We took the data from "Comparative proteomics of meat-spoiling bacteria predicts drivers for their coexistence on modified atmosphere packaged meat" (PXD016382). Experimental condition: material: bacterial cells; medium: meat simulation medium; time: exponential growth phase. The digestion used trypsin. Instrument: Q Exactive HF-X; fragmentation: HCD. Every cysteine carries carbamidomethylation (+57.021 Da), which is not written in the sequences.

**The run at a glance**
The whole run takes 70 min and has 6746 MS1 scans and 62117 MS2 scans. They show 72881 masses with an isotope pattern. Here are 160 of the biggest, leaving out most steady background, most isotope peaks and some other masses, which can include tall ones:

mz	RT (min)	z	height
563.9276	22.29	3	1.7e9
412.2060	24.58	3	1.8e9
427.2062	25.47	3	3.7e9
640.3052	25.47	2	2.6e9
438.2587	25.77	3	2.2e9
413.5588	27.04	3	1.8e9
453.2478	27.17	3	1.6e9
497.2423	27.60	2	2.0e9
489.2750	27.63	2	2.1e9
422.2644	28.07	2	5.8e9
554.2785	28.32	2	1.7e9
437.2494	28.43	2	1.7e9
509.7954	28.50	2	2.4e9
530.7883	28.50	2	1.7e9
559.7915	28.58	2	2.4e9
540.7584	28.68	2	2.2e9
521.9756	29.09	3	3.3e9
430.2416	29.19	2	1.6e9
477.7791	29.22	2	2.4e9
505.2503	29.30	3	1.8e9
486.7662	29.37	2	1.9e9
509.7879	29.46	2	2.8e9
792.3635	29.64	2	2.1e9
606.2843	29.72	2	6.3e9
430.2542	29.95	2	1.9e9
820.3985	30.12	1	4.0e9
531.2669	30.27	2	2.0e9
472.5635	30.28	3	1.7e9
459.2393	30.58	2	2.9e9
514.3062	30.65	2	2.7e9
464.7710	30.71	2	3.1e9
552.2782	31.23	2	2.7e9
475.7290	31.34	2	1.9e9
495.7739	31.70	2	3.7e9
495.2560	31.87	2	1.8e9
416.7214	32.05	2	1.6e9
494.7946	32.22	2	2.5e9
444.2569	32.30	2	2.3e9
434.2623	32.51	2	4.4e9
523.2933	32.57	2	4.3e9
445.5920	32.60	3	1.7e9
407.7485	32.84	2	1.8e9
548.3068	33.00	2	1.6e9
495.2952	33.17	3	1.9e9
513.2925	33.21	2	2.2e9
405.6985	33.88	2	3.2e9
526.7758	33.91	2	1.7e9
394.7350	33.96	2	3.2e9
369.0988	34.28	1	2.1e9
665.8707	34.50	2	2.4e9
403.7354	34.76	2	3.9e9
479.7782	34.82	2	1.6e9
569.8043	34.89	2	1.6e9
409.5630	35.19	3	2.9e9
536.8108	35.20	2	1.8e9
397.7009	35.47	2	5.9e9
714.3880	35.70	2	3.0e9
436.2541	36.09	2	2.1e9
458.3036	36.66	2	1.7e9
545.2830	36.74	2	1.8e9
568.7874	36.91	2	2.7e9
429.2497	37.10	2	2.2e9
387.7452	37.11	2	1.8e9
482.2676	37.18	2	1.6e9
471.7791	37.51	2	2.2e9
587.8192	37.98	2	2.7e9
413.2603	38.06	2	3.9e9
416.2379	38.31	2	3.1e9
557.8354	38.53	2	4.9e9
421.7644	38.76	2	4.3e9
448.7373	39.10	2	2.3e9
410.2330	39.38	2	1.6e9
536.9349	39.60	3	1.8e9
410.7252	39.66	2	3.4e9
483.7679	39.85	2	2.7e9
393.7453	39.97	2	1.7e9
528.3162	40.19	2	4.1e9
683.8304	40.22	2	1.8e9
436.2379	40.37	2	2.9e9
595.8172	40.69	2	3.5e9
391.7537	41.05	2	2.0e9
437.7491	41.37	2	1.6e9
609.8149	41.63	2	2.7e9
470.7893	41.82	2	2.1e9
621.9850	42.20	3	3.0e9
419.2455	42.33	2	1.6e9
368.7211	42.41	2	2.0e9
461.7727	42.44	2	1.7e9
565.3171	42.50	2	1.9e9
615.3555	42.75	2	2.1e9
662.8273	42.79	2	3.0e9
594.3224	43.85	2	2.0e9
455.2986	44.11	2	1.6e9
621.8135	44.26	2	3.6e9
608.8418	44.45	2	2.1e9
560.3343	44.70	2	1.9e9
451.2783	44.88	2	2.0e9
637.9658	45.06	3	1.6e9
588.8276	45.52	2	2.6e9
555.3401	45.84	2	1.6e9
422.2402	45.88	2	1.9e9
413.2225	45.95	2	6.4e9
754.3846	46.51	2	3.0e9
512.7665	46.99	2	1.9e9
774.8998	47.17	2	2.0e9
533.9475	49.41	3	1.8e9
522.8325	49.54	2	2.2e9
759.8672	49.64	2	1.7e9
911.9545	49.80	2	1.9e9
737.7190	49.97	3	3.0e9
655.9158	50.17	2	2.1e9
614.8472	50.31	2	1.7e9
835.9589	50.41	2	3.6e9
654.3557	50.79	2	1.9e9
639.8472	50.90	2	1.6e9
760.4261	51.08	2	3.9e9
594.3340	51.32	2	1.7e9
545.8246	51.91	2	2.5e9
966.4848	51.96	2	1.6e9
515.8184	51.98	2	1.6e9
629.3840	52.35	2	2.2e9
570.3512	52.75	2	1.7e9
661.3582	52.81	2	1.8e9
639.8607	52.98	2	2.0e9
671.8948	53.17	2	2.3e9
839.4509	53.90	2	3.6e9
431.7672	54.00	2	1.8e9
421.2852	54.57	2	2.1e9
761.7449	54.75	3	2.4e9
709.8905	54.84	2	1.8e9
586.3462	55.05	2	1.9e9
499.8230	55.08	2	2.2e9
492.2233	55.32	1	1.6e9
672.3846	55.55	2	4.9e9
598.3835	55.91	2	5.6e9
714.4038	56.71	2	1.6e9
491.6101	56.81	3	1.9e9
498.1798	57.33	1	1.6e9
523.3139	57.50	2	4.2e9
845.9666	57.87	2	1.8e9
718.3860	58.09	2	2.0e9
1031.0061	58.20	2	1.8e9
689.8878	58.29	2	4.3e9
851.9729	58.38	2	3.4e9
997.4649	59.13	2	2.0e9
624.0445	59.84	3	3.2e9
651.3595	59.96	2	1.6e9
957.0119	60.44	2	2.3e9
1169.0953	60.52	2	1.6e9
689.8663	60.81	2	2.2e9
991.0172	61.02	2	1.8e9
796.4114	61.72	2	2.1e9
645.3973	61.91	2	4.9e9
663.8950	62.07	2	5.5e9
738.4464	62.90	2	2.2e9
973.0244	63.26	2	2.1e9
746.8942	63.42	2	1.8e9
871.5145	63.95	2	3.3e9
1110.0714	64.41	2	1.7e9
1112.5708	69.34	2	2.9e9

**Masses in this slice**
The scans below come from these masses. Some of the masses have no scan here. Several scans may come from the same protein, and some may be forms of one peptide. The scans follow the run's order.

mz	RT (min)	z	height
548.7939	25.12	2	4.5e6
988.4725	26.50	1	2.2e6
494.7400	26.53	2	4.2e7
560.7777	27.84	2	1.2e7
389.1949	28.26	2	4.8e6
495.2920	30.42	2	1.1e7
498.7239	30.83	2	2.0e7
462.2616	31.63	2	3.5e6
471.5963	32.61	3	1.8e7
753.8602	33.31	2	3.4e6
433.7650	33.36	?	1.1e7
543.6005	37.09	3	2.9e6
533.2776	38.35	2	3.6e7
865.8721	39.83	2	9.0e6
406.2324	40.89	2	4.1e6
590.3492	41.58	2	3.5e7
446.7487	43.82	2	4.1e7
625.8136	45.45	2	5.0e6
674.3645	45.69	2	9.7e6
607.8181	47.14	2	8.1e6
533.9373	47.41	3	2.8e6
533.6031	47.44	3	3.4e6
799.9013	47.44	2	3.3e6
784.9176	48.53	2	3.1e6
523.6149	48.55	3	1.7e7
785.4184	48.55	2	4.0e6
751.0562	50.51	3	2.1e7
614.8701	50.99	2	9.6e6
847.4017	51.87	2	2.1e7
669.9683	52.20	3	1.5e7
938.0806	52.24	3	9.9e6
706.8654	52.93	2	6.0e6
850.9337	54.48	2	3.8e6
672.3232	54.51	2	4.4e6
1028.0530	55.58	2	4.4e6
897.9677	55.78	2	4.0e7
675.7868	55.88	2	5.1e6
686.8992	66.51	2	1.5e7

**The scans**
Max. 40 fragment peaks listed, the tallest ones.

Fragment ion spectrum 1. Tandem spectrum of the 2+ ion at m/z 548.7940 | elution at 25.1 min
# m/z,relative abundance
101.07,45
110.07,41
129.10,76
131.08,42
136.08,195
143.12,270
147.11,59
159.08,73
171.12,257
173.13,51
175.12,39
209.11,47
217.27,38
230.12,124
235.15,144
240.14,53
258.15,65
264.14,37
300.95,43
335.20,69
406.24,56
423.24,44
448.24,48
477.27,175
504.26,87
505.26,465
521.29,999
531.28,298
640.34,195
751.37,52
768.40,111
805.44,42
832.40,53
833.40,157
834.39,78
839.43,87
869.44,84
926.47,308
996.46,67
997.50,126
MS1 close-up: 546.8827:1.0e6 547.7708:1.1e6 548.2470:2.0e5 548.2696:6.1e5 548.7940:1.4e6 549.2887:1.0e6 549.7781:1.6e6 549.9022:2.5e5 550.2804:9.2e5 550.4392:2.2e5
Assigned peaks: 101.07 immonium Q, 129.10 y1-H2O, 131.08 int AS-CO, 136.08 immonium Y, 143.12 a2, 147.11 y1, 159.08 int AS, 171.12 b2, 230.12 int ASA, 240.14 b3-H2O, 258.15 b3, 335.20 y3, 406.24 y4, 477.27 y5, 640.34 y6, 751.37 y7-NH3, 768.40 y7, 832.40 b9-NH3, 839.43 y8, 926.47 y9, 997.50 y10
Match: VASAQYAASTK
Assignment confidence: very high

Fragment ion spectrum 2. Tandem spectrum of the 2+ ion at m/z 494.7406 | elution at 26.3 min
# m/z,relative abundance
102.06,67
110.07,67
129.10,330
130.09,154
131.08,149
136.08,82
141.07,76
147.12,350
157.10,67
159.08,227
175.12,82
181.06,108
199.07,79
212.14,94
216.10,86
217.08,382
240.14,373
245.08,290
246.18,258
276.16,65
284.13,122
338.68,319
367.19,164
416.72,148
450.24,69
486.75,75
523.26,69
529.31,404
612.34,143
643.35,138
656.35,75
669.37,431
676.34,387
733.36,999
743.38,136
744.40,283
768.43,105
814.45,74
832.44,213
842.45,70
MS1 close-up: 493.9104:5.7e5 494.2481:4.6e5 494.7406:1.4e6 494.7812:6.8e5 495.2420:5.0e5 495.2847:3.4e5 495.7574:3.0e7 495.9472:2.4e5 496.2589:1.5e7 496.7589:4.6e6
Assigned peaks: 102.06 immonium E, 129.10 y1-H2O, 130.09 y1-NH3, 147.12 y1, 217.08 a2, 245.08 b2, 246.18 y2, 284.13 int PAD, 529.31 y5, 643.35 y6, 744.40 y7
Match: DETNPADVK
Assignment confidence: very high

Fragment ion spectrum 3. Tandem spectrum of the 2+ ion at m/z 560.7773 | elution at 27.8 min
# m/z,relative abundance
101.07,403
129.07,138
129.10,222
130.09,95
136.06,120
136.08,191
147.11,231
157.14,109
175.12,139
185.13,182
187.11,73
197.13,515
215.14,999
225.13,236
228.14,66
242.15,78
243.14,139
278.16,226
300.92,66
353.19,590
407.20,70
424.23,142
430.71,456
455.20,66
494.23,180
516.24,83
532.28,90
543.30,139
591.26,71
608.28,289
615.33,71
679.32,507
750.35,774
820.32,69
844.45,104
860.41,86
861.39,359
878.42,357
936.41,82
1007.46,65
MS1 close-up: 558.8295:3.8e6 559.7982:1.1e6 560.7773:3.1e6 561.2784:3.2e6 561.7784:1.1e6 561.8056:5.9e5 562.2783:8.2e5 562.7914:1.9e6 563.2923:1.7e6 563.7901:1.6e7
Assigned peaks: 101.07 immonium Q, 129.10 y1-H2O, 130.09 y1-NH3, 147.11 y1, 215.14 a2, 225.13 b2-H2O, 242.15 int IQ, 243.14 b2, 278.16 y2, 353.19 b3-H2O, 407.20 y3, 424.23 b4-H2O, 430.71 y8-H2O²⁺, 494.23 y4, 591.26 y5-NH3, 608.28 y5, 679.32 y6, 750.35 y7, 860.41 y8-H2O, 861.39 y8-NH3, 878.42 y8
Match: EIQAANSEMK
Assignment confidence: very high

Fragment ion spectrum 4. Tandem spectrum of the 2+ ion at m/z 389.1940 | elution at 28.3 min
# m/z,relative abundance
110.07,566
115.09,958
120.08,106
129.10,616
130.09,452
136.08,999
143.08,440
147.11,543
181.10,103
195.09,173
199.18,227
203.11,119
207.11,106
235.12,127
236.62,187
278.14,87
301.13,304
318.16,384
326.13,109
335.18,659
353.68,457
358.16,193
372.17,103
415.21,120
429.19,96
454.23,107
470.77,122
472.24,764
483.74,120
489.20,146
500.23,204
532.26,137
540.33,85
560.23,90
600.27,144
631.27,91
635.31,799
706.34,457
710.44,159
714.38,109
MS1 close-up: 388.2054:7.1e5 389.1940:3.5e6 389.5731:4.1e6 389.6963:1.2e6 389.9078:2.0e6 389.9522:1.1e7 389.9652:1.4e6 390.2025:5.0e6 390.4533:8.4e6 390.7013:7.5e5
Assigned peaks: 110.07 immonium H, 115.09 a2, 129.10 y1-H2O, 130.09 y1-NH3, 136.08 immonium Y, 143.08 b2, 147.11 y1, 195.09 int HG, 236.62 y4²⁺, 301.13 int YH, 318.16 y5²⁺, 326.13 int HGM, 335.18 y3, 353.68 y6²⁺, 358.16 int YHG, 372.17 int AYH, 429.19 int AYHG, 454.23 y4-H2O, 472.24 y4, 489.20 int YHGM, 500.23 b5, 631.27 b6, 635.31 y5, 706.34 y6
Match: AAYHGMK
Assignment confidence: very high

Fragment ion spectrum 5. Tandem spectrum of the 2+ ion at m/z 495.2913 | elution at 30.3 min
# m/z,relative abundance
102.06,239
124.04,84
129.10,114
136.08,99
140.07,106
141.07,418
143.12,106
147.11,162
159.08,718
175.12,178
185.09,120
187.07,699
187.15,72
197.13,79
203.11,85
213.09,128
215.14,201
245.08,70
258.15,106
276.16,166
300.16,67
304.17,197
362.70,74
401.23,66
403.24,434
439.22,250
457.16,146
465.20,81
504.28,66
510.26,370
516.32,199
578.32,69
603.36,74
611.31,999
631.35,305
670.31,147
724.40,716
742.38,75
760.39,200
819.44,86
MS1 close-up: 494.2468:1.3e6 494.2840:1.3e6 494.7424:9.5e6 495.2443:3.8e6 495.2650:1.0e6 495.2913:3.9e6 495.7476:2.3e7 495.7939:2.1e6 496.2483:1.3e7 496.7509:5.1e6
Assigned peaks: 143.12 a2, 147.11 y1, 401.23 y8-H2O²⁺, 578.32 y6, 724.40 b8-H2O, 819.44 y8
Match: AVQLASATTK
Assignment confidence: high

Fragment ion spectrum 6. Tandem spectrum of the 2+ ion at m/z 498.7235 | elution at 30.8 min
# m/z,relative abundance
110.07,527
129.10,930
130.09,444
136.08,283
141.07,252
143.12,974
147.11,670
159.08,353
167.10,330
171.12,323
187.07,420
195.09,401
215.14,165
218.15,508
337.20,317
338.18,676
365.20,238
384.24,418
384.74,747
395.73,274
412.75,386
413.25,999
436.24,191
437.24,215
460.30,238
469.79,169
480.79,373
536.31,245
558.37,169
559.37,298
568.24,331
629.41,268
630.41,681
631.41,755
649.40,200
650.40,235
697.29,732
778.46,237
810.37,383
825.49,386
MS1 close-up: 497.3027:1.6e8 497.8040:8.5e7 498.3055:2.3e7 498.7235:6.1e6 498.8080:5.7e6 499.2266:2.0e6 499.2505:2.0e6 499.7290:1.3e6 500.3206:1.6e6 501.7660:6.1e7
Assigned peaks: 136.08 immonium Y, 159.08 a2, 187.07 b2, 338.18 y2, 568.24 y4, 697.29 y5, 810.37 y6
Match: GEIEDDYR
Assignment confidence: very high
Likely interfering peptide: GLGHAVLQAK, 2+, precursor 497.30. Ions: 147.11 y1, 171.12 b2, 218.15 y2, 365.20 b4, 436.24 b5, 558.37 y5, 629.41 y6

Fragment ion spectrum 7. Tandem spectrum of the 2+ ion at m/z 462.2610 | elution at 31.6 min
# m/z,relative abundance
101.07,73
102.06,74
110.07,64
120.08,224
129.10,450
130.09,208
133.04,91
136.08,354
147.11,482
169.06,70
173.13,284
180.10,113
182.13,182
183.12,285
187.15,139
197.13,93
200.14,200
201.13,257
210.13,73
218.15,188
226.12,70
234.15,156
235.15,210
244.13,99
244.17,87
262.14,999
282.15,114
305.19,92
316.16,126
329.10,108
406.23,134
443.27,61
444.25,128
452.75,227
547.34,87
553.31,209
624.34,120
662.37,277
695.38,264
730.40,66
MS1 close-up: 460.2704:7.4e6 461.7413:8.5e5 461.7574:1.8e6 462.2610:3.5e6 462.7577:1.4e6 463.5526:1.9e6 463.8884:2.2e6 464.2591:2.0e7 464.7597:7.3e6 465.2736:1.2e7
Assigned peaks: 101.07 a1, 120.08 immonium F, 129.10 y1-H2O, 130.09 y1-NH3, 147.11 y1, 200.14 a2, 201.13 y2-NH3, 210.13 b2-H2O, 218.15 y2, 282.15 b3-NH3, 305.19 y3, 406.23 y4, 452.75 precursor-H2O²⁺, 553.31 y5, 624.34 y6, 695.38 y7
Match: QVAAFTSAK via the M+1 peak
Assignment confidence: very high

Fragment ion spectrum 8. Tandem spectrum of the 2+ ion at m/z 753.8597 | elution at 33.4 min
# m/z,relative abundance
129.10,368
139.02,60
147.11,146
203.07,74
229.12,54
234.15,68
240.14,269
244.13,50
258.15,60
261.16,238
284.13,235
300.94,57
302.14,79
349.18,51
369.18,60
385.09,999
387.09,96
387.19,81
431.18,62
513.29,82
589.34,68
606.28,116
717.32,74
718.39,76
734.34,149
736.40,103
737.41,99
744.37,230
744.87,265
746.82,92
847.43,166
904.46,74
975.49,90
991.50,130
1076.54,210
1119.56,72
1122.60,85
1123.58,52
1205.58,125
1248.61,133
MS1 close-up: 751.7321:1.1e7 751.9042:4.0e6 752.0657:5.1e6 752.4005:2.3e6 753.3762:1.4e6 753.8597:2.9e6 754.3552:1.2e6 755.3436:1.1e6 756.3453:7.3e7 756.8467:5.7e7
Assigned peaks: 129.10 y1-H2O, 147.11 y1, 203.07 b2, 234.15 y2, 284.13 b3-H2O, 302.14 b3, 349.18 y3, 431.18 b4, 606.28 y5, 717.32 y6-NH3, 734.34 y6, 847.43 y7, 975.49 y8, 1076.54 y9, 1205.58 y10
Match: DSVETQIQEQDSK
Assignment confidence: very high

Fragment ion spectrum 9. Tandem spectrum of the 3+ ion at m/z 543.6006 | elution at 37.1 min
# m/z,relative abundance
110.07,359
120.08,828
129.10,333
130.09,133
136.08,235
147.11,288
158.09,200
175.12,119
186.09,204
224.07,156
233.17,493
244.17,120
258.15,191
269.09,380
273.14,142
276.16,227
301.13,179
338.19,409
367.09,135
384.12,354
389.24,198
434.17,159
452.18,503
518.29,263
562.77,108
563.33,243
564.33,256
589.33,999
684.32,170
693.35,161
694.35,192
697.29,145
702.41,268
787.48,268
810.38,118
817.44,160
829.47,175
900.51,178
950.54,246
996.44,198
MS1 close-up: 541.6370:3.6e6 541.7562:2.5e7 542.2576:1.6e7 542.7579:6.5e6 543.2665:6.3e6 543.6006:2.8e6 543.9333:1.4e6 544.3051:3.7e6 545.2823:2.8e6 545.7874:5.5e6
Assigned peaks: 120.08 immonium F, 136.08 immonium Y, 158.09 y1-NH3, 175.12 y1, 233.17 a2, 338.19 y2, 562.77 y9²⁺, 684.32 y11²⁺, 697.29 y5, 810.38 y6, 996.44 y8
Match: FINEKGEIEDDYR via the M+1 peak
Assignment confidence: very high

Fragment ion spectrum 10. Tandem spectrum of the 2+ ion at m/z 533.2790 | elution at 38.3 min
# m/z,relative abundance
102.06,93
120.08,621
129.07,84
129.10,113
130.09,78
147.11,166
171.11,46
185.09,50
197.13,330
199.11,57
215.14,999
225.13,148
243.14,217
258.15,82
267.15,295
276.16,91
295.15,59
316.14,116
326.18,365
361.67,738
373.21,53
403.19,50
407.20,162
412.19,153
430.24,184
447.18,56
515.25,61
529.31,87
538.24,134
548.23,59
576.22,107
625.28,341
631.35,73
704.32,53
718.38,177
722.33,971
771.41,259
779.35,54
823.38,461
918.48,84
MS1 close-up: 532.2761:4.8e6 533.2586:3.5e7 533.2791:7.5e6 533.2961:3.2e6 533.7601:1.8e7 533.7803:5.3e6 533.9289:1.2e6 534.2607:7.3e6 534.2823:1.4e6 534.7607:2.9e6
Assigned peaks: 102.06 immonium E, 120.08 immonium F, 129.10 y1-H2O, 130.09 y1-NH3, 147.11 y1, 258.15 y2-H2O, 267.15 a2, 276.16 y2, 295.15 b2, 373.21 y3, 430.24 y4, 529.31 y5, 771.41 y7, 918.48 y8
Match: FFNQVGPEK
Assignment confidence: very high
Likely interfering peptide: EITPSMMEK, 2+, precursor 533.26. Ions: 243.14 b2, 407.20 y3, 538.24 y4, 625.28 y5, 722.33 y6, 823.38 y7

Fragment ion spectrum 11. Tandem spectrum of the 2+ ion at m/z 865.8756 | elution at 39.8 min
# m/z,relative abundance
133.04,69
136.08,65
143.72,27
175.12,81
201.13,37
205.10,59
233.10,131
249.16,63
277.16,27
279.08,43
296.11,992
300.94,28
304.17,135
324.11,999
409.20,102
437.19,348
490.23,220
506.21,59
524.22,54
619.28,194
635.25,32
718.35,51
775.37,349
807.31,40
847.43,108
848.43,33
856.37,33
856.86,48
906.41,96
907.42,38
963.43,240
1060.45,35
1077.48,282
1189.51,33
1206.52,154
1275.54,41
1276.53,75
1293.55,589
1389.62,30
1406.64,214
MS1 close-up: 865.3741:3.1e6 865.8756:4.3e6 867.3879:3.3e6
Assigned peaks: 133.04 a1, 136.08 immonium Y, 175.12 y1, 201.13 int IS, 249.16 int YI-CO, 277.16 int YI, 296.11 a2, 304.17 y2, 324.11 b2, 409.20 a3, 437.19 b3, 490.23 y4, 506.21 b4-H2O, 524.22 b4, 619.28 y5, 635.25 b5-H2O, 718.35 y6, 775.37 y7, 807.31 b7-NH3, 856.37 precursor-H2O²⁺, 856.86 precursor-NH3²⁺, 906.41 y8, 963.43 y9, 1060.45 y10-NH3, 1077.48 y10, 1206.52 y11, 1275.54 y12-H2O, 1276.53 y12-NH3, 1293.55 y12, 1389.62 y13-NH3, 1406.64 y13
Match: CYISENGMGVEGEER via the M+1 peak
Assignment confidence: very high

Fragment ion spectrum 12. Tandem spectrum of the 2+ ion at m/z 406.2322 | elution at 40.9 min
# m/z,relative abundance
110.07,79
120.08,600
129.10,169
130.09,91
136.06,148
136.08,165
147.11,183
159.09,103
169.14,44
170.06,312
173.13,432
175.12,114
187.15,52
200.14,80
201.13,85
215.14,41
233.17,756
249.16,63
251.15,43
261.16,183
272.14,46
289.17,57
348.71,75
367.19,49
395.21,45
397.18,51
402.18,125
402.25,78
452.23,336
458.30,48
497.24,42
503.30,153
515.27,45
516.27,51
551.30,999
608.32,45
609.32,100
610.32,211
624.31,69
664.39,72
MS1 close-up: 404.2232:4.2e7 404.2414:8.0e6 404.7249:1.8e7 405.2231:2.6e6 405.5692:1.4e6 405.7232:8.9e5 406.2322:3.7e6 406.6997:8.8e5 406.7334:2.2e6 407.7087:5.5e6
Assigned peaks: 120.08 immonium F, 136.08 immonium Y, 175.12 y1, 233.17 a2, 261.16 b2, 395.21 y3, 452.23 y4, 551.30 y5, 664.39 y6
Match: FIVGYGR
Assignment confidence: very high

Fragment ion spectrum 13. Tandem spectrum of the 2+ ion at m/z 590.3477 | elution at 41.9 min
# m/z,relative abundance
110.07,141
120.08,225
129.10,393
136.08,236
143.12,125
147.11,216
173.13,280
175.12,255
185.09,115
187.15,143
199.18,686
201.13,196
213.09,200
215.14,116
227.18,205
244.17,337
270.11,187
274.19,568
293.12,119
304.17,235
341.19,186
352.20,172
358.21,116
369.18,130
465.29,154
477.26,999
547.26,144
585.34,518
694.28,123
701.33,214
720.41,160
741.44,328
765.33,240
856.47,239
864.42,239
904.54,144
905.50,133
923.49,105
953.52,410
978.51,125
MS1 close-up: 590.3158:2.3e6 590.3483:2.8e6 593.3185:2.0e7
Assigned peaks: 129.10 y1-H2O, 147.11 y1, 185.09 int PD-CO, 199.18 a2, 213.09 int PD, 227.18 b2, 244.17 y2, 270.11 int PDG, 341.19 y3-NH3, 358.21 y3, 369.18 int PDGV, 477.26 y10²⁺, 585.34 y6, 741.44 y8, 856.47 y9, 953.52 y10
Match: LIPDGVGAVNPK
Assignment confidence: very high

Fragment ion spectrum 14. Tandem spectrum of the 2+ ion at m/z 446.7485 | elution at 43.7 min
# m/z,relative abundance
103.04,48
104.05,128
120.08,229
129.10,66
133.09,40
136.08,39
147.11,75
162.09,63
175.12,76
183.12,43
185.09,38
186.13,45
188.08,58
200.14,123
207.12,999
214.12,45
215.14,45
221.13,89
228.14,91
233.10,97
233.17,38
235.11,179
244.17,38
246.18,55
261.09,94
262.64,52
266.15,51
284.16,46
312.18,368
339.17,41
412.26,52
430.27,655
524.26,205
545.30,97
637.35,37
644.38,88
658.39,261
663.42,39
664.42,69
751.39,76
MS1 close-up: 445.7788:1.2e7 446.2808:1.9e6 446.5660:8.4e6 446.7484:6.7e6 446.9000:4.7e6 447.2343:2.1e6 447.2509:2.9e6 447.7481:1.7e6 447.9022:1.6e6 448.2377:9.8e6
Assigned peaks: 120.08 immonium F, 129.10 y1-H2O, 147.11 y1, 185.09 int PS, 207.12 a2, 235.11 b2, 246.18 y2, 266.15 int PSV-H2O, 284.16 int PSV, 412.26 y4-H2O, 430.27 y4, 545.30 y5, 658.39 y6
Match: SFLDPSVK
Assignment confidence: very high

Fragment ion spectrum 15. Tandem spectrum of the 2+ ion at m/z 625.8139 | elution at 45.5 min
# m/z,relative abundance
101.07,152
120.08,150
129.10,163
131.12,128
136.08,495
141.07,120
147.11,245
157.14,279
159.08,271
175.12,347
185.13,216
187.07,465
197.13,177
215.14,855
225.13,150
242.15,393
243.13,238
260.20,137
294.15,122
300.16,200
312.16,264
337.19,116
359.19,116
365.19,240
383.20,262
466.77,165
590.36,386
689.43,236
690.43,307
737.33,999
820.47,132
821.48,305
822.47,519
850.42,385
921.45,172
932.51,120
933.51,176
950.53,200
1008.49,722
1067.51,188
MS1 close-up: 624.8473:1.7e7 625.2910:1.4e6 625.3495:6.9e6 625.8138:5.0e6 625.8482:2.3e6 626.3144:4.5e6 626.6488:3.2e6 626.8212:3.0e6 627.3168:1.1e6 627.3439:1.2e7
Assigned peaks: 120.08 immonium F, 141.07 int SA-H2O, 157.14 int AL-CO, 159.08 int SA, 175.12 y1, 185.13 int AL, 215.14 a2, 225.13 b2-H2O, 242.15 int ALG, 243.13 b2, 312.16 b3-H2O, 383.20 b4-H2O, 737.33 y6, 850.42 y7, 921.45 y8, 1008.49 y9
Match: EISALGNEFDR
Assignment confidence: very high

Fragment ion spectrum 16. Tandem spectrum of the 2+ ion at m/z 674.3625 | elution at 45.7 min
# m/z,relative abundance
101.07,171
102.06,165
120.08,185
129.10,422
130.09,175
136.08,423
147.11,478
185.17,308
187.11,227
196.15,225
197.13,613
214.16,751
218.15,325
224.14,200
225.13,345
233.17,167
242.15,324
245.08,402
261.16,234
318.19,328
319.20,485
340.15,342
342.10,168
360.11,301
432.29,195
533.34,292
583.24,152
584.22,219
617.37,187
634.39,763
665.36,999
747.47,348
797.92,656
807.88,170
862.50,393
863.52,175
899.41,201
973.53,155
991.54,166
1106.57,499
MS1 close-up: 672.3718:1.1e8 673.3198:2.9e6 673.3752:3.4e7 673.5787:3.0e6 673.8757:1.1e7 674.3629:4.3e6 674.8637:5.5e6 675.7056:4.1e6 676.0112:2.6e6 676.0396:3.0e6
Assigned peaks: 101.07 a1, 102.06 immonium E, 129.10 y1-H2O, 130.09 y1-NH3, 147.11 y1, 214.16 a2, 218.15 y2, 224.14 b2-H2O, 225.13 b2-NH3, 242.15 b2, 245.08 int DE, 319.20 y3, 340.15 b3-NH3, 342.10 int DED-H2O, 360.11 int DED, 432.29 y4, 533.34 y5, 583.24 b5-H2O, 584.22 b5-NH3, 634.39 y6, 665.36 precursor-H2O²⁺, 747.47 y7, 862.50 y8, 899.41 b8-NH3, 973.53 y9-H2O, 991.54 y9, 1106.57 y10
Match: QLDEDITTLTAK
Assignment confidence: very high

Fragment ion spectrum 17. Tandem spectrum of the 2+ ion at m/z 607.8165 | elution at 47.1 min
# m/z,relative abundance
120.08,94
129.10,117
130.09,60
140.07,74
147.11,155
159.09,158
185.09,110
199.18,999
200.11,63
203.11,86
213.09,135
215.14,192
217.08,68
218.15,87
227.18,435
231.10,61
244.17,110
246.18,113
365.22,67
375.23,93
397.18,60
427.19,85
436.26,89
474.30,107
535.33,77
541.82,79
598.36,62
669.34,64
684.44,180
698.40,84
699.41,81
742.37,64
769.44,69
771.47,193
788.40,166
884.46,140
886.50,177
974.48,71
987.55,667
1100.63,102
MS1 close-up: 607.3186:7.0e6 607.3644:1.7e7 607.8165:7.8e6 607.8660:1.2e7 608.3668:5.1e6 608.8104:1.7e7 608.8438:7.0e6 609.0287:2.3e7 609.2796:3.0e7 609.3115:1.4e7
Assigned peaks: 120.08 immonium F, 129.10 y1-H2O, 130.09 y1-NH3, 147.11 y1, 203.11 a2, 213.09 b2-H2O, 218.15 y2, 231.10 b2, 365.22 y3, 427.19 b4-H2O, 436.26 y4, 535.33 y5, 698.40 y6, 769.44 y7, 884.46 y8
Match: ETVDAYVAFAK via the M+1 peak
Assignment confidence: very high

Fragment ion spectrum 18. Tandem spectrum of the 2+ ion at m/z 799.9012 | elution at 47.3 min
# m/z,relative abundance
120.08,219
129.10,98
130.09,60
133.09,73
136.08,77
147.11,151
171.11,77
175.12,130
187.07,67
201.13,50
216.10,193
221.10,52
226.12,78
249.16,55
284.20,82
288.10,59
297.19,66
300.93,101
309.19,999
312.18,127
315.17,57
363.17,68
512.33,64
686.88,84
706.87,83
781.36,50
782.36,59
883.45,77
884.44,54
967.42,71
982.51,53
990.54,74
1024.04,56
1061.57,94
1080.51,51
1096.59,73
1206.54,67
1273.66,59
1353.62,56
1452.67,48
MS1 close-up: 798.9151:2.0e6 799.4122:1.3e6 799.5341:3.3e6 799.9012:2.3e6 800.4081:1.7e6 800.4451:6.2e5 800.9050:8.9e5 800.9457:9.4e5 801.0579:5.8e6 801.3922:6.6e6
Assigned peaks: 120.08 immonium F, 129.10 y1-H2O, 130.09 y1-NH3, 136.08 immonium Y, 147.11 y1, 187.07 b2, 706.87 y11²⁺, 1206.54 b10, 1353.62 b11, 1452.67 b12
Match: GEIEDDYRIDFVK
Assignment confidence: high

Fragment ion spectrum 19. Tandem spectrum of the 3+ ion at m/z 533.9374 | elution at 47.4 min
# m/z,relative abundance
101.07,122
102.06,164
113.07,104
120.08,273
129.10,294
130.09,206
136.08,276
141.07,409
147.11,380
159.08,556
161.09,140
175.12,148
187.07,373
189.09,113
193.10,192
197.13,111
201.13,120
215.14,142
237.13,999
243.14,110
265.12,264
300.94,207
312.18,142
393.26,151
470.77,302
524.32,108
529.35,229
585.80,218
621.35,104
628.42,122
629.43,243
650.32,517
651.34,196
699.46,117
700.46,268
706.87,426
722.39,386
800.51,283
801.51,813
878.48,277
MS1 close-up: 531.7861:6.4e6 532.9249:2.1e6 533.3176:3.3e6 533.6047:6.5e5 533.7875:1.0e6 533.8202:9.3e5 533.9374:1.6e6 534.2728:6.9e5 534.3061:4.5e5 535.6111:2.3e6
Assigned peaks: 102.06 immonium E, 120.08 immonium F, 129.10 y1-H2O, 130.09 y1-NH3, 136.08 immonium Y, 147.11 y1, 159.08 a2, 187.07 b2, 197.13 y3²⁺, 393.26 y3, 470.77 y7²⁺, 585.80 y9²⁺, 650.32 y10²⁺, 706.87 y11²⁺
Match: GEIEDDYRIDFVK via the M+1 peak
Assignment confidence: very high

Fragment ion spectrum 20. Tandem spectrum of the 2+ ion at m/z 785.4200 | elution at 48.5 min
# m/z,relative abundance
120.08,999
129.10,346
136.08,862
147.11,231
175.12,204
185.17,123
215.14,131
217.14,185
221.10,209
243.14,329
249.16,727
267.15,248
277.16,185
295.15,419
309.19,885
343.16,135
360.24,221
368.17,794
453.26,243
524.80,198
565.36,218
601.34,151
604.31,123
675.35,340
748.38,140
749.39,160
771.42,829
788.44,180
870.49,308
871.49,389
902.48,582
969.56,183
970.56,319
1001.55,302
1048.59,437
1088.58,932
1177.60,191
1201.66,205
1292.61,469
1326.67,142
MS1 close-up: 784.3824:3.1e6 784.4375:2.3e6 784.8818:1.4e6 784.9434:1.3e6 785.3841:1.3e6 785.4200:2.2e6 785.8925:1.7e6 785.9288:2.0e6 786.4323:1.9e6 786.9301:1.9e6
Assigned peaks: 120.08 immonium F, 136.08 immonium Y, 175.12 y1, 221.10 b2, 360.24 y3, 368.17 b3, 601.34 y11²⁺, 604.31 y5, 675.35 y6, 788.44 y7, 902.48 y8, 1001.55 y9, 1088.58 y10, 1201.66 y11
Match: YGFISVNLAEDGKR via the M+1 peak
Assignment confidence: very high

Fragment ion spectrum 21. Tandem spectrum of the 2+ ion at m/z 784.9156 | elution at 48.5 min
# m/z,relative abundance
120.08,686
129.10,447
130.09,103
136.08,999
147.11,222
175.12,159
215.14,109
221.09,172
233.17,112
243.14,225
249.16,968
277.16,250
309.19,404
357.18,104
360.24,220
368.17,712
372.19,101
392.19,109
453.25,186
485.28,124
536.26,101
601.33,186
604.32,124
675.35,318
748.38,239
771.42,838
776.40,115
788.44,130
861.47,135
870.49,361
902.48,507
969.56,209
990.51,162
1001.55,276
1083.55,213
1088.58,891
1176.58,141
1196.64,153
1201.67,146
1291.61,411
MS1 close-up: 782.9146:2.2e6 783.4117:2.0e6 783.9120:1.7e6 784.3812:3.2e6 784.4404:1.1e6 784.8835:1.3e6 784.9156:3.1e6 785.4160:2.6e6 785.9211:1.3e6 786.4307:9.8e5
Assigned peaks: 120.08 immonium F, 136.08 immonium Y, 175.12 y1, 221.09 b2, 360.24 y3, 368.17 b3, 601.33 y11²⁺, 604.32 y5, 675.35 y6, 776.40 precursor-NH3²⁺, 788.44 y7, 902.48 y8, 1001.55 y9, 1088.58 y10, 1201.67 y11
Match: YGFISVNLAEDGKR
Assignment confidence: very high
Likely interfering peptide: YLDGEEITEEELK, 2+, precursor 784.38. Ions: 147.11 y1, 277.16 b2, 392.19 b3, 748.38 y6, 861.47 y7, 990.51 y8, 1176.58 y10, 1291.61 y11

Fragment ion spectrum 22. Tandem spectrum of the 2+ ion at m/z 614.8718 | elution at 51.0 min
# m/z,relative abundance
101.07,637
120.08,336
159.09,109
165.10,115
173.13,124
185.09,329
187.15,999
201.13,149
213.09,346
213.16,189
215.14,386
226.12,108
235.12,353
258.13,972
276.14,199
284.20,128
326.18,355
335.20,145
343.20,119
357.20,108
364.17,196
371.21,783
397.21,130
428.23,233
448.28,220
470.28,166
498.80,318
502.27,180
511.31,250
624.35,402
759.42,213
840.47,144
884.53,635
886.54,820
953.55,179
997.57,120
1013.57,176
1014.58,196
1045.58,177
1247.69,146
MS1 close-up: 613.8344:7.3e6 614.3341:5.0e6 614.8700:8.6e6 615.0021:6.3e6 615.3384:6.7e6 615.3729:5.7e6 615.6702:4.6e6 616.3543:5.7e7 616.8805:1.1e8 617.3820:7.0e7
Assigned peaks: 101.07 immonium Q, 187.15 a2, 215.14 b2, 326.18 b3-NH3, 335.20 y3, 343.20 b3, 448.28 y4, 498.80 y9-H2O²⁺, 886.54 y8, 997.57 y9-NH3
Match: TLQPDLILSTK
Assignment confidence: high

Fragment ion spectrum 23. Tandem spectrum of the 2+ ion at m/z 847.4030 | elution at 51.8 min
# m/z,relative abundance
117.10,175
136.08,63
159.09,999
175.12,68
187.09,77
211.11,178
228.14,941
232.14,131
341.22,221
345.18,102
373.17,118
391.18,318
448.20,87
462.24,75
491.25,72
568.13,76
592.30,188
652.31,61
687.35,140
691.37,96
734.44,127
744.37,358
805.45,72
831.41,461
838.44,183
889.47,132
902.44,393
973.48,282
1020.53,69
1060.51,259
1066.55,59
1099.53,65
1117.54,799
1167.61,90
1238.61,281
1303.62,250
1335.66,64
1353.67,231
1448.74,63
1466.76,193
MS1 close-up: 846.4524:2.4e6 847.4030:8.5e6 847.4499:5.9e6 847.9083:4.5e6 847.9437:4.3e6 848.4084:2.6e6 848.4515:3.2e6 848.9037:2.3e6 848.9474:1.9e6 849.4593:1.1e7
Assigned peaks: 159.09 immonium W, 175.12 y1, 187.09 b2-H2O, 232.14 y2, 373.17 b3-H2O, 391.18 b3, 462.24 y4, 652.31 y13²⁺, 687.35 y6, 744.37 y7, 831.41 y8, 902.44 y9, 973.48 y10, 1060.51 y11, 1099.53 y12-H2O, 1117.54 y12, 1303.62 y13
Match: GFWWGSAASGPQTEGR
Assignment confidence: very high

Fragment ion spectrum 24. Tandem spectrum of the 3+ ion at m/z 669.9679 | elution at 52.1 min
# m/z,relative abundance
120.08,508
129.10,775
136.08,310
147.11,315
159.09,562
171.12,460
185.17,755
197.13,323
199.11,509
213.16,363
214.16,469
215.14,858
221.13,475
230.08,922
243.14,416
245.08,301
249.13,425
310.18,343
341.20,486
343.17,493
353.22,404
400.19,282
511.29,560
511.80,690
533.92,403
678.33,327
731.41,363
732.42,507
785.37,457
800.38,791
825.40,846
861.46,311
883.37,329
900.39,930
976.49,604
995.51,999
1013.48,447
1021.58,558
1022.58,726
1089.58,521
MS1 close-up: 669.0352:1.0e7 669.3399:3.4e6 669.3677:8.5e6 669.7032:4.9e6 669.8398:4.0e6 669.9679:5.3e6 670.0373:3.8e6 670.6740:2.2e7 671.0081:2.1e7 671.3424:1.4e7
Assigned peaks: 136.08 immonium Y, 147.11 y1, 159.09 immonium W, 215.14 a2, 243.14 b2, 310.18 y2
Match: IENDGKGDSMWDYWYK via the M+1 peak
Assignment confidence: very low
Competing matches: IEN(deam)DGKGDSMWDYWYK - very low

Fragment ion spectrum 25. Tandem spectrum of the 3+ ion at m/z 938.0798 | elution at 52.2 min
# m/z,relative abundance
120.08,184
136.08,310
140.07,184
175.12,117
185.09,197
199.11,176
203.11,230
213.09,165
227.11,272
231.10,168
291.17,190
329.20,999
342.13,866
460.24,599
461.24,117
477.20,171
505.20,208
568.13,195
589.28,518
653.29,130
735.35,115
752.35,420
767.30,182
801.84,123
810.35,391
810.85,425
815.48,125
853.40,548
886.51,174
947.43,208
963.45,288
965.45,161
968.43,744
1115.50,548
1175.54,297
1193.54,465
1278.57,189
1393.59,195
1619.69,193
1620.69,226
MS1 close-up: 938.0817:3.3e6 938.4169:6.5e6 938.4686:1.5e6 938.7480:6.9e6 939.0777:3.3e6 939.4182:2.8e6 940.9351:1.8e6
Assigned peaks: 120.08 immonium F, 136.08 immonium Y, 175.12 y1, 199.11 int TP, 203.11 a2, 213.09 b2-H2O, 227.11 int PE, 231.10 b2, 329.20 y3, 342.13 int PED, 460.24 y4, 505.20 int PEDY, 589.28 y5, 752.35 y6, 767.30 int PEDYFD, 810.35 y13²⁺, 810.85 y13²⁺+i, 853.40 y7, 947.43 b9-H2O, 965.45 b9, 968.43 y8, 1115.50 y9, 1175.54 b11-H2O, 1193.54 b11, 1278.57 y10, 1393.59 y11, 1619.69 y13, 1620.69 y13+i
Match: ETPIDHTNGPMPEDYFDTYEMPGR
Assignment confidence: very high

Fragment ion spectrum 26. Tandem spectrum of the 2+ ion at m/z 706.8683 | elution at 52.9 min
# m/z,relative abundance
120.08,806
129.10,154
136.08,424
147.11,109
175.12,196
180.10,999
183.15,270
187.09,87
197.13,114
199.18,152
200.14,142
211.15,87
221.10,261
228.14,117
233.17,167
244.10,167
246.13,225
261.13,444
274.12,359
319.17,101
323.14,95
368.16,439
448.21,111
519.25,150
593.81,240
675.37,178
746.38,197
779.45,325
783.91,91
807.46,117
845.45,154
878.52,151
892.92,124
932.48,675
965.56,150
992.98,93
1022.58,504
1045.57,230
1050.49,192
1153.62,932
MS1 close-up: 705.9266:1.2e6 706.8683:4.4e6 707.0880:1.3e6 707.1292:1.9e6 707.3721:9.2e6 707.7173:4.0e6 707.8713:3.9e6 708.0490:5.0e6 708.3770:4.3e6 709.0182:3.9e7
Against scan 21, the neutral mass is about 156.09 Da lighter. The peaks in common include scan 21's b2 and b3. Moved by the same mass: that scan's y6 to 519.25 (y5 here), y8 to 746.38 (y7 here), y9 to 845.45 (y8 here), y10 to 932.48 (y9 here), y11 to 1045.57 (y10 here).
Assigned peaks: 120.08 immonium F, 129.10 y1-H2O, 136.08 immonium Y, 147.11 y1, 221.10 b2, 319.17 y3, 368.16 b3, 448.21 y4, 519.25 y5, 746.38 y7, 845.45 y8, 932.48 y9, 1045.57 y10
Match: YGFISVNLAEDGK
Assignment confidence: very high

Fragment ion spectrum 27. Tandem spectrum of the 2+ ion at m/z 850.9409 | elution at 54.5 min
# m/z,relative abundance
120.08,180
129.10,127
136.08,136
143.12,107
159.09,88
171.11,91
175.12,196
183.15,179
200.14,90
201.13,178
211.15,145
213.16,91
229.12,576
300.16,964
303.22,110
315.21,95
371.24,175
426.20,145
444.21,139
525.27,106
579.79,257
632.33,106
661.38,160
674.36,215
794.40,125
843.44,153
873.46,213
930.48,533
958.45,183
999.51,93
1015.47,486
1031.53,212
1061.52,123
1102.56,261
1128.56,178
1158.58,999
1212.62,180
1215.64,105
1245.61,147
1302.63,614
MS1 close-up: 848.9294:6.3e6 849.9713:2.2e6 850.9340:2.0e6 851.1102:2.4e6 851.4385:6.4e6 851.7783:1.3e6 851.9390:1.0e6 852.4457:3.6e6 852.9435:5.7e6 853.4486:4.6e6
Assigned peaks: 143.12 int AV-CO, 171.11 int AV, 175.12 y1, 201.13 a2, 229.12 b2, 300.16 b3, 525.27 b6-H2O, 579.79 y10²⁺, 661.38 y5, 873.46 y7, 930.48 y8, 1061.52 y9, 1158.58 y10, 1245.61 y11, 1302.63 y12
Match: VEAVGSPMGPDLELMR
Assignment confidence: high

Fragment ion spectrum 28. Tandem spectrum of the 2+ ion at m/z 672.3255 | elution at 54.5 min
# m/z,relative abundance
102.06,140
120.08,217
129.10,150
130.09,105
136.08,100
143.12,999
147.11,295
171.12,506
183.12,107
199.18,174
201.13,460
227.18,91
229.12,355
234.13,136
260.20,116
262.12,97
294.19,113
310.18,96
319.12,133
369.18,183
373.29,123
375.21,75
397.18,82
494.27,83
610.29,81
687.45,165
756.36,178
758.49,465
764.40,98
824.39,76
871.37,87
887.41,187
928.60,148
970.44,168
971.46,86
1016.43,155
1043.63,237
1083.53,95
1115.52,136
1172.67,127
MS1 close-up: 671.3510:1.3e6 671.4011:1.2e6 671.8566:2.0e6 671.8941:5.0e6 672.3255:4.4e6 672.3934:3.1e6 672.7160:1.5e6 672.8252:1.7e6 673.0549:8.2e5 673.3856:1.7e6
Assigned peaks: 102.06 a1, 120.08 immonium F, 129.10 y1-H2O, 130.09 y1-NH3, 147.11 y1, 201.13 a2, 229.12 b2, 294.19 y2, 310.18 b3-H2O, 494.27 y4, 756.36 y6, 887.41 y7, 1115.52 y9
Match: EVVEMFDAEFK
Assignment confidence: very high
Likely interfering peptide: NFIVDSEMFSR, 2+, precursor 672.83. Ions: 262.12 b2, 375.21 b3, 871.37 y7, 970.44 y8, 1083.53 y9

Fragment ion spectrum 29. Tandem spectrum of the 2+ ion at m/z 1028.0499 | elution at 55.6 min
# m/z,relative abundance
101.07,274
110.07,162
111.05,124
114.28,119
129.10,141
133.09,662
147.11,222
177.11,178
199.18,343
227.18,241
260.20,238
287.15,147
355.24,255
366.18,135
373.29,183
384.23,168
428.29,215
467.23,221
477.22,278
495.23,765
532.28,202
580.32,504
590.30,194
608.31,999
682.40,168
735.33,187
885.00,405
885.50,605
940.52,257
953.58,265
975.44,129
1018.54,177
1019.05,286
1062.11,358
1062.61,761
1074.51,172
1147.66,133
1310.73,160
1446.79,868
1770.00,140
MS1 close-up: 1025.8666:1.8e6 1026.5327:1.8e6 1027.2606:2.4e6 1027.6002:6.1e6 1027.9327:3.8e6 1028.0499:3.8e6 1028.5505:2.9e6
Assigned peaks: 110.07 immonium H, 129.10 y1-H2O, 147.11 y1, 260.20 y2, 366.18 int IDH, 373.29 y3, 467.23 a4, 477.22 b4-H2O, 495.23 b4, 580.32 a5, 590.30 b5-H2O, 608.31 b5, 735.33 b12²⁺, 1018.54 precursor-H2O²⁺, 1019.05 precursor-NH3²⁺, 1446.79 y12
Match: EIDHLPVYEEEDLVIIK via the M+1 peak
Assignment confidence: high

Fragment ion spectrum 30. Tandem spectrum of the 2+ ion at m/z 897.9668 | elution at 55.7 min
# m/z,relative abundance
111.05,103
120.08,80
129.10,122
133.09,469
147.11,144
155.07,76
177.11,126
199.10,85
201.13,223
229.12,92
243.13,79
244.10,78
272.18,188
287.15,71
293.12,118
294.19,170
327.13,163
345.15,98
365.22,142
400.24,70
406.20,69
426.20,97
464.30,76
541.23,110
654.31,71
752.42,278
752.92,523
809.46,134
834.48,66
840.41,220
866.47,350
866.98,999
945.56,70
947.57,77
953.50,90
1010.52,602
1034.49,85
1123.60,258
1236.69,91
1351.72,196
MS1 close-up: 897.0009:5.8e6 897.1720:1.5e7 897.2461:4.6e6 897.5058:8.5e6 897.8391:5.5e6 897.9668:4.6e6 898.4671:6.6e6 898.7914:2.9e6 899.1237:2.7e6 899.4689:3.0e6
Assigned peaks: 244.10 b2, 272.18 y2, 327.13 b3-H2O, 345.15 b3, 400.24 y3, 426.20 b4-H2O, 541.23 b5-H2O, 654.31 b6-H2O, 840.41 y6, 953.50 y7, 1010.52 y8, 1123.60 y9, 1236.69 y10, 1351.72 y11
Match: ENTVDLLGINYYQPR
Assignment confidence: very high

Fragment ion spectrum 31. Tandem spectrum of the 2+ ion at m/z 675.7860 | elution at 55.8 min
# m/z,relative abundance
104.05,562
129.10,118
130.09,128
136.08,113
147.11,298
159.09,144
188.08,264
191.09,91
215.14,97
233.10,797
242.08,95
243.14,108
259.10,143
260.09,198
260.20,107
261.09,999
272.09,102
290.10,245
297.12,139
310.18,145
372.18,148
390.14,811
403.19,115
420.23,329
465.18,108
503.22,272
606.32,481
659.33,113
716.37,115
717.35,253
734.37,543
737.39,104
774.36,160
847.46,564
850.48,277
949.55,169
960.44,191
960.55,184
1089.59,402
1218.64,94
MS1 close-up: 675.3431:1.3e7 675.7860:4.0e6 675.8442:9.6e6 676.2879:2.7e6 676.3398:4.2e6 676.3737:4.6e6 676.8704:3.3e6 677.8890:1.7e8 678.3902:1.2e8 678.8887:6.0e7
Assigned peaks: 104.05 immonium M, 129.10 y1-H2O, 130.09 y1-NH3, 136.08 immonium Y, 147.11 y1, 159.09 immonium W, 242.08 b3-H2O, 260.09 b3, 310.18 y2, 465.18 int WDY, 659.33 y4, 774.36 y5, 960.44 y6
Match: GDSMWDYWYK
Assignment confidence: very high
Likely interfering peptide: MEELIQWCIK, 2+, precursor 675.34. Ions: 260.20 y2, 261.09 b2, 390.14 b3, 420.23 y3, 503.22 b4, 606.32 y4, 734.37 y5, 847.46 y6, 960.55 y7, 1089.59 y8, 1218.64 y9

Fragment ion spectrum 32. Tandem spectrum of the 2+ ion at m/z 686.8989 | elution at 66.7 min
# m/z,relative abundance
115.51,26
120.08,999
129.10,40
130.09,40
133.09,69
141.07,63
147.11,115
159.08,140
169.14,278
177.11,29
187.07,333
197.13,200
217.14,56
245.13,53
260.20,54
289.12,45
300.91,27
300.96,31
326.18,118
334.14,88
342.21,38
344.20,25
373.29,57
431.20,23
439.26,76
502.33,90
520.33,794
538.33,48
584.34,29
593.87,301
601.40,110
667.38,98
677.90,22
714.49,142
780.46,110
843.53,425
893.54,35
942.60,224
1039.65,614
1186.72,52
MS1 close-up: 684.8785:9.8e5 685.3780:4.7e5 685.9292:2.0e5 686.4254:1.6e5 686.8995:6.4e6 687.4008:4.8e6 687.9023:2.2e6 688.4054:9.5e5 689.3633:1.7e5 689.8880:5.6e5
Assigned peaks: 120.08 immonium F, 129.10 y1-H2O, 130.09 y1-NH3, 147.11 y1, 159.08 a2, 169.14 int PV-CO, 187.07 b2, 197.13 int PV, 217.14 int FP-CO, 245.13 int FP, 260.20 y2, 326.18 int PVE, 334.14 b3, 342.21 int VEL, 344.20 int FPV, 373.29 y3, 431.20 b4, 439.26 int PVEL, 502.33 y4, 520.33 y9²⁺, 538.33 int PVELV, 593.87 y10²⁺, 601.40 y5, 667.38 int PVELVE, 677.90 precursor-H2O²⁺, 714.49 y6, 843.53 y7, 942.60 y8, 1039.65 y9, 1186.72 y10
Match: GEFPVELVELLK
Assignment confidence: very high

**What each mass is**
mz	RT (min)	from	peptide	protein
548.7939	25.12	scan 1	VASAQYAASTK	NlpC/P60 domain-containing protein (A0A7Z8G3L0)
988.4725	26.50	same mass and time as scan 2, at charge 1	DETNPADVK	Glycoside hydrolase family 1 protein (A0AAW8R6G2)
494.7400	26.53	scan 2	DETNPADVK	Glycoside hydrolase family 1 protein (A0AAW8R6G2)
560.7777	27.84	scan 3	EIQAANSEMK	NlpC/P60 domain-containing protein (A0A7Z8G3L0)
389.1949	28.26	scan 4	AAYHGMK	Glycoside hydrolase family 1 protein (A0AAW8R6G2)
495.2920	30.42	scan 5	AVQLASATTK	NlpC/P60 domain-containing protein (A0A7Z8G3L0)
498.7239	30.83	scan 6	GEIEDDYR	Glycoside hydrolase family 1 protein (A0AAW8R6G2)
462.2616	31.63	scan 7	QVAAFTSAK via the M+1 peak	NlpC/P60 domain-containing protein (A0A7Z8G3L0)
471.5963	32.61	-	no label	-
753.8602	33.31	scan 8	DSVETQIQEQDSK	NlpC/P60 domain-containing protein (A0A7Z8G3L0)
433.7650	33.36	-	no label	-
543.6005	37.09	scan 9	FINEKGEIEDDYR via the M+1 peak	Glycoside hydrolase family 1 protein (A0AAW8R6G2)
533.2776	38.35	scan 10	FFNQVGPEK	Glycoside hydrolase family 1 protein (A0AAW8R6G2)
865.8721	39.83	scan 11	CYISENGMGVEGEER via the M+1 peak	Glycoside hydrolase family 1 protein (A0AAW8R6G2)
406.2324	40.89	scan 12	FIVGYGR	NlpC/P60 domain-containing protein (A0A7Z8G3L0)
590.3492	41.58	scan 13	LIPDGVGAVNPK	Glycoside hydrolase family 1 protein (A0AAW8R6G2)
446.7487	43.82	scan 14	SFLDPSVK	Glycoside hydrolase family 1 protein (A0AAW8R6G2)
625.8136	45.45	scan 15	EISALGNEFDR	isdE
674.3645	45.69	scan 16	QLDEDITTLTAK	NlpC/P60 domain-containing protein (A0A7Z8G3L0)
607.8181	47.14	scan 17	ETVDAYVAFAK via the M+1 peak	a variant or close relative of Glycoside hydrolase family 1 protein (A0AAW8R6G2)
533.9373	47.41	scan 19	GEIEDDYRIDFVK via the M+1 peak	Glycoside hydrolase family 1 protein (A0AAW8R6G2)
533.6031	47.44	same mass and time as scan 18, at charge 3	GEIEDDYRIDFVK	Glycoside hydrolase family 1 protein (A0AAW8R6G2)
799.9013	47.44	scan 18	GEIEDDYRIDFVK	Glycoside hydrolase family 1 protein (A0AAW8R6G2)
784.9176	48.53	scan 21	YGFISVNLAEDGKR	Glycoside hydrolase family 1 protein (A0AAW8R6G2)
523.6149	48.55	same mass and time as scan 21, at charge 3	YGFISVNLAEDGKR	Glycoside hydrolase family 1 protein (A0AAW8R6G2)
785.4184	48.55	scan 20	YGFISVNLAEDGKR via the M+1 peak	Glycoside hydrolase family 1 protein (A0AAW8R6G2)
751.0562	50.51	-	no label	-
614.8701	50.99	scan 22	TLQPDLILSTK	isdE
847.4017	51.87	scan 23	GFWWGSAASGPQTEGR	Glycoside hydrolase family 1 protein (A0AAW8R6G2)
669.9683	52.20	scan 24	IENDGKGDSMWDYWYK via the M+1 peak (only a guess)	Glycoside hydrolase family 1 protein (A0AAW8R6G2), if the peptide is right
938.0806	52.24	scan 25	ETPIDHTNGPMPEDYFDTYEMPGR	Glycoside hydrolase family 1 protein (A0AAW8R6G2)
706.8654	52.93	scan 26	YGFISVNLAEDGK	Glycoside hydrolase family 1 protein (A0AAW8R6G2)
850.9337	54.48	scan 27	VEAVGSPMGPDLELMR	isdE
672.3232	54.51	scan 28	EVVEMFDAEFK	isdE
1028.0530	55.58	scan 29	EIDHLPVYEEEDLVIIK via the M+1 peak	Glycoside hydrolase family 1 protein (A0AAW8R6G2)
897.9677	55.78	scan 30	ENTVDLLGINYYQPR	Glycoside hydrolase family 1 protein (A0AAW8R6G2)
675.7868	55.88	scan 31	GDSMWDYWYK	Glycoside hydrolase family 1 protein (A0AAW8R6G2)
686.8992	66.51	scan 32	GEFPVELVELLK	Glycoside hydrolase family 1 protein (A0AAW8R6G2)

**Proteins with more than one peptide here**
- Scans 1, 3, 5, 7, 8, 12 and 16: 7 peptides of NlpC/P60 domain-containing protein (CKN69_12760, A0A7Z8G3L0). These scans cover residues 28-40, 75-96, 227-235, 241-250, 366-376 and 428-434 of its 435 residues.
- Scans 2, 4, 6, 9, 10, 11, 13, 14, 17, 18, 19, 20, 21, 23, 25, 26, 29, 30, 31 and 32: 18 peptides of Glycoside hydrolase family 1 protein (MX635_02910, A0AAW8R6G2) or of its close relatives. Scan 24 may belong here too.
- Scans 15, 22, 27 and 28: 4 peptides of High-affinity heme uptake system protein IsdE (isdE, A0AAW8RE61). These scans cover residues 74-100, 131-141 and 236-246 of its 292 residues.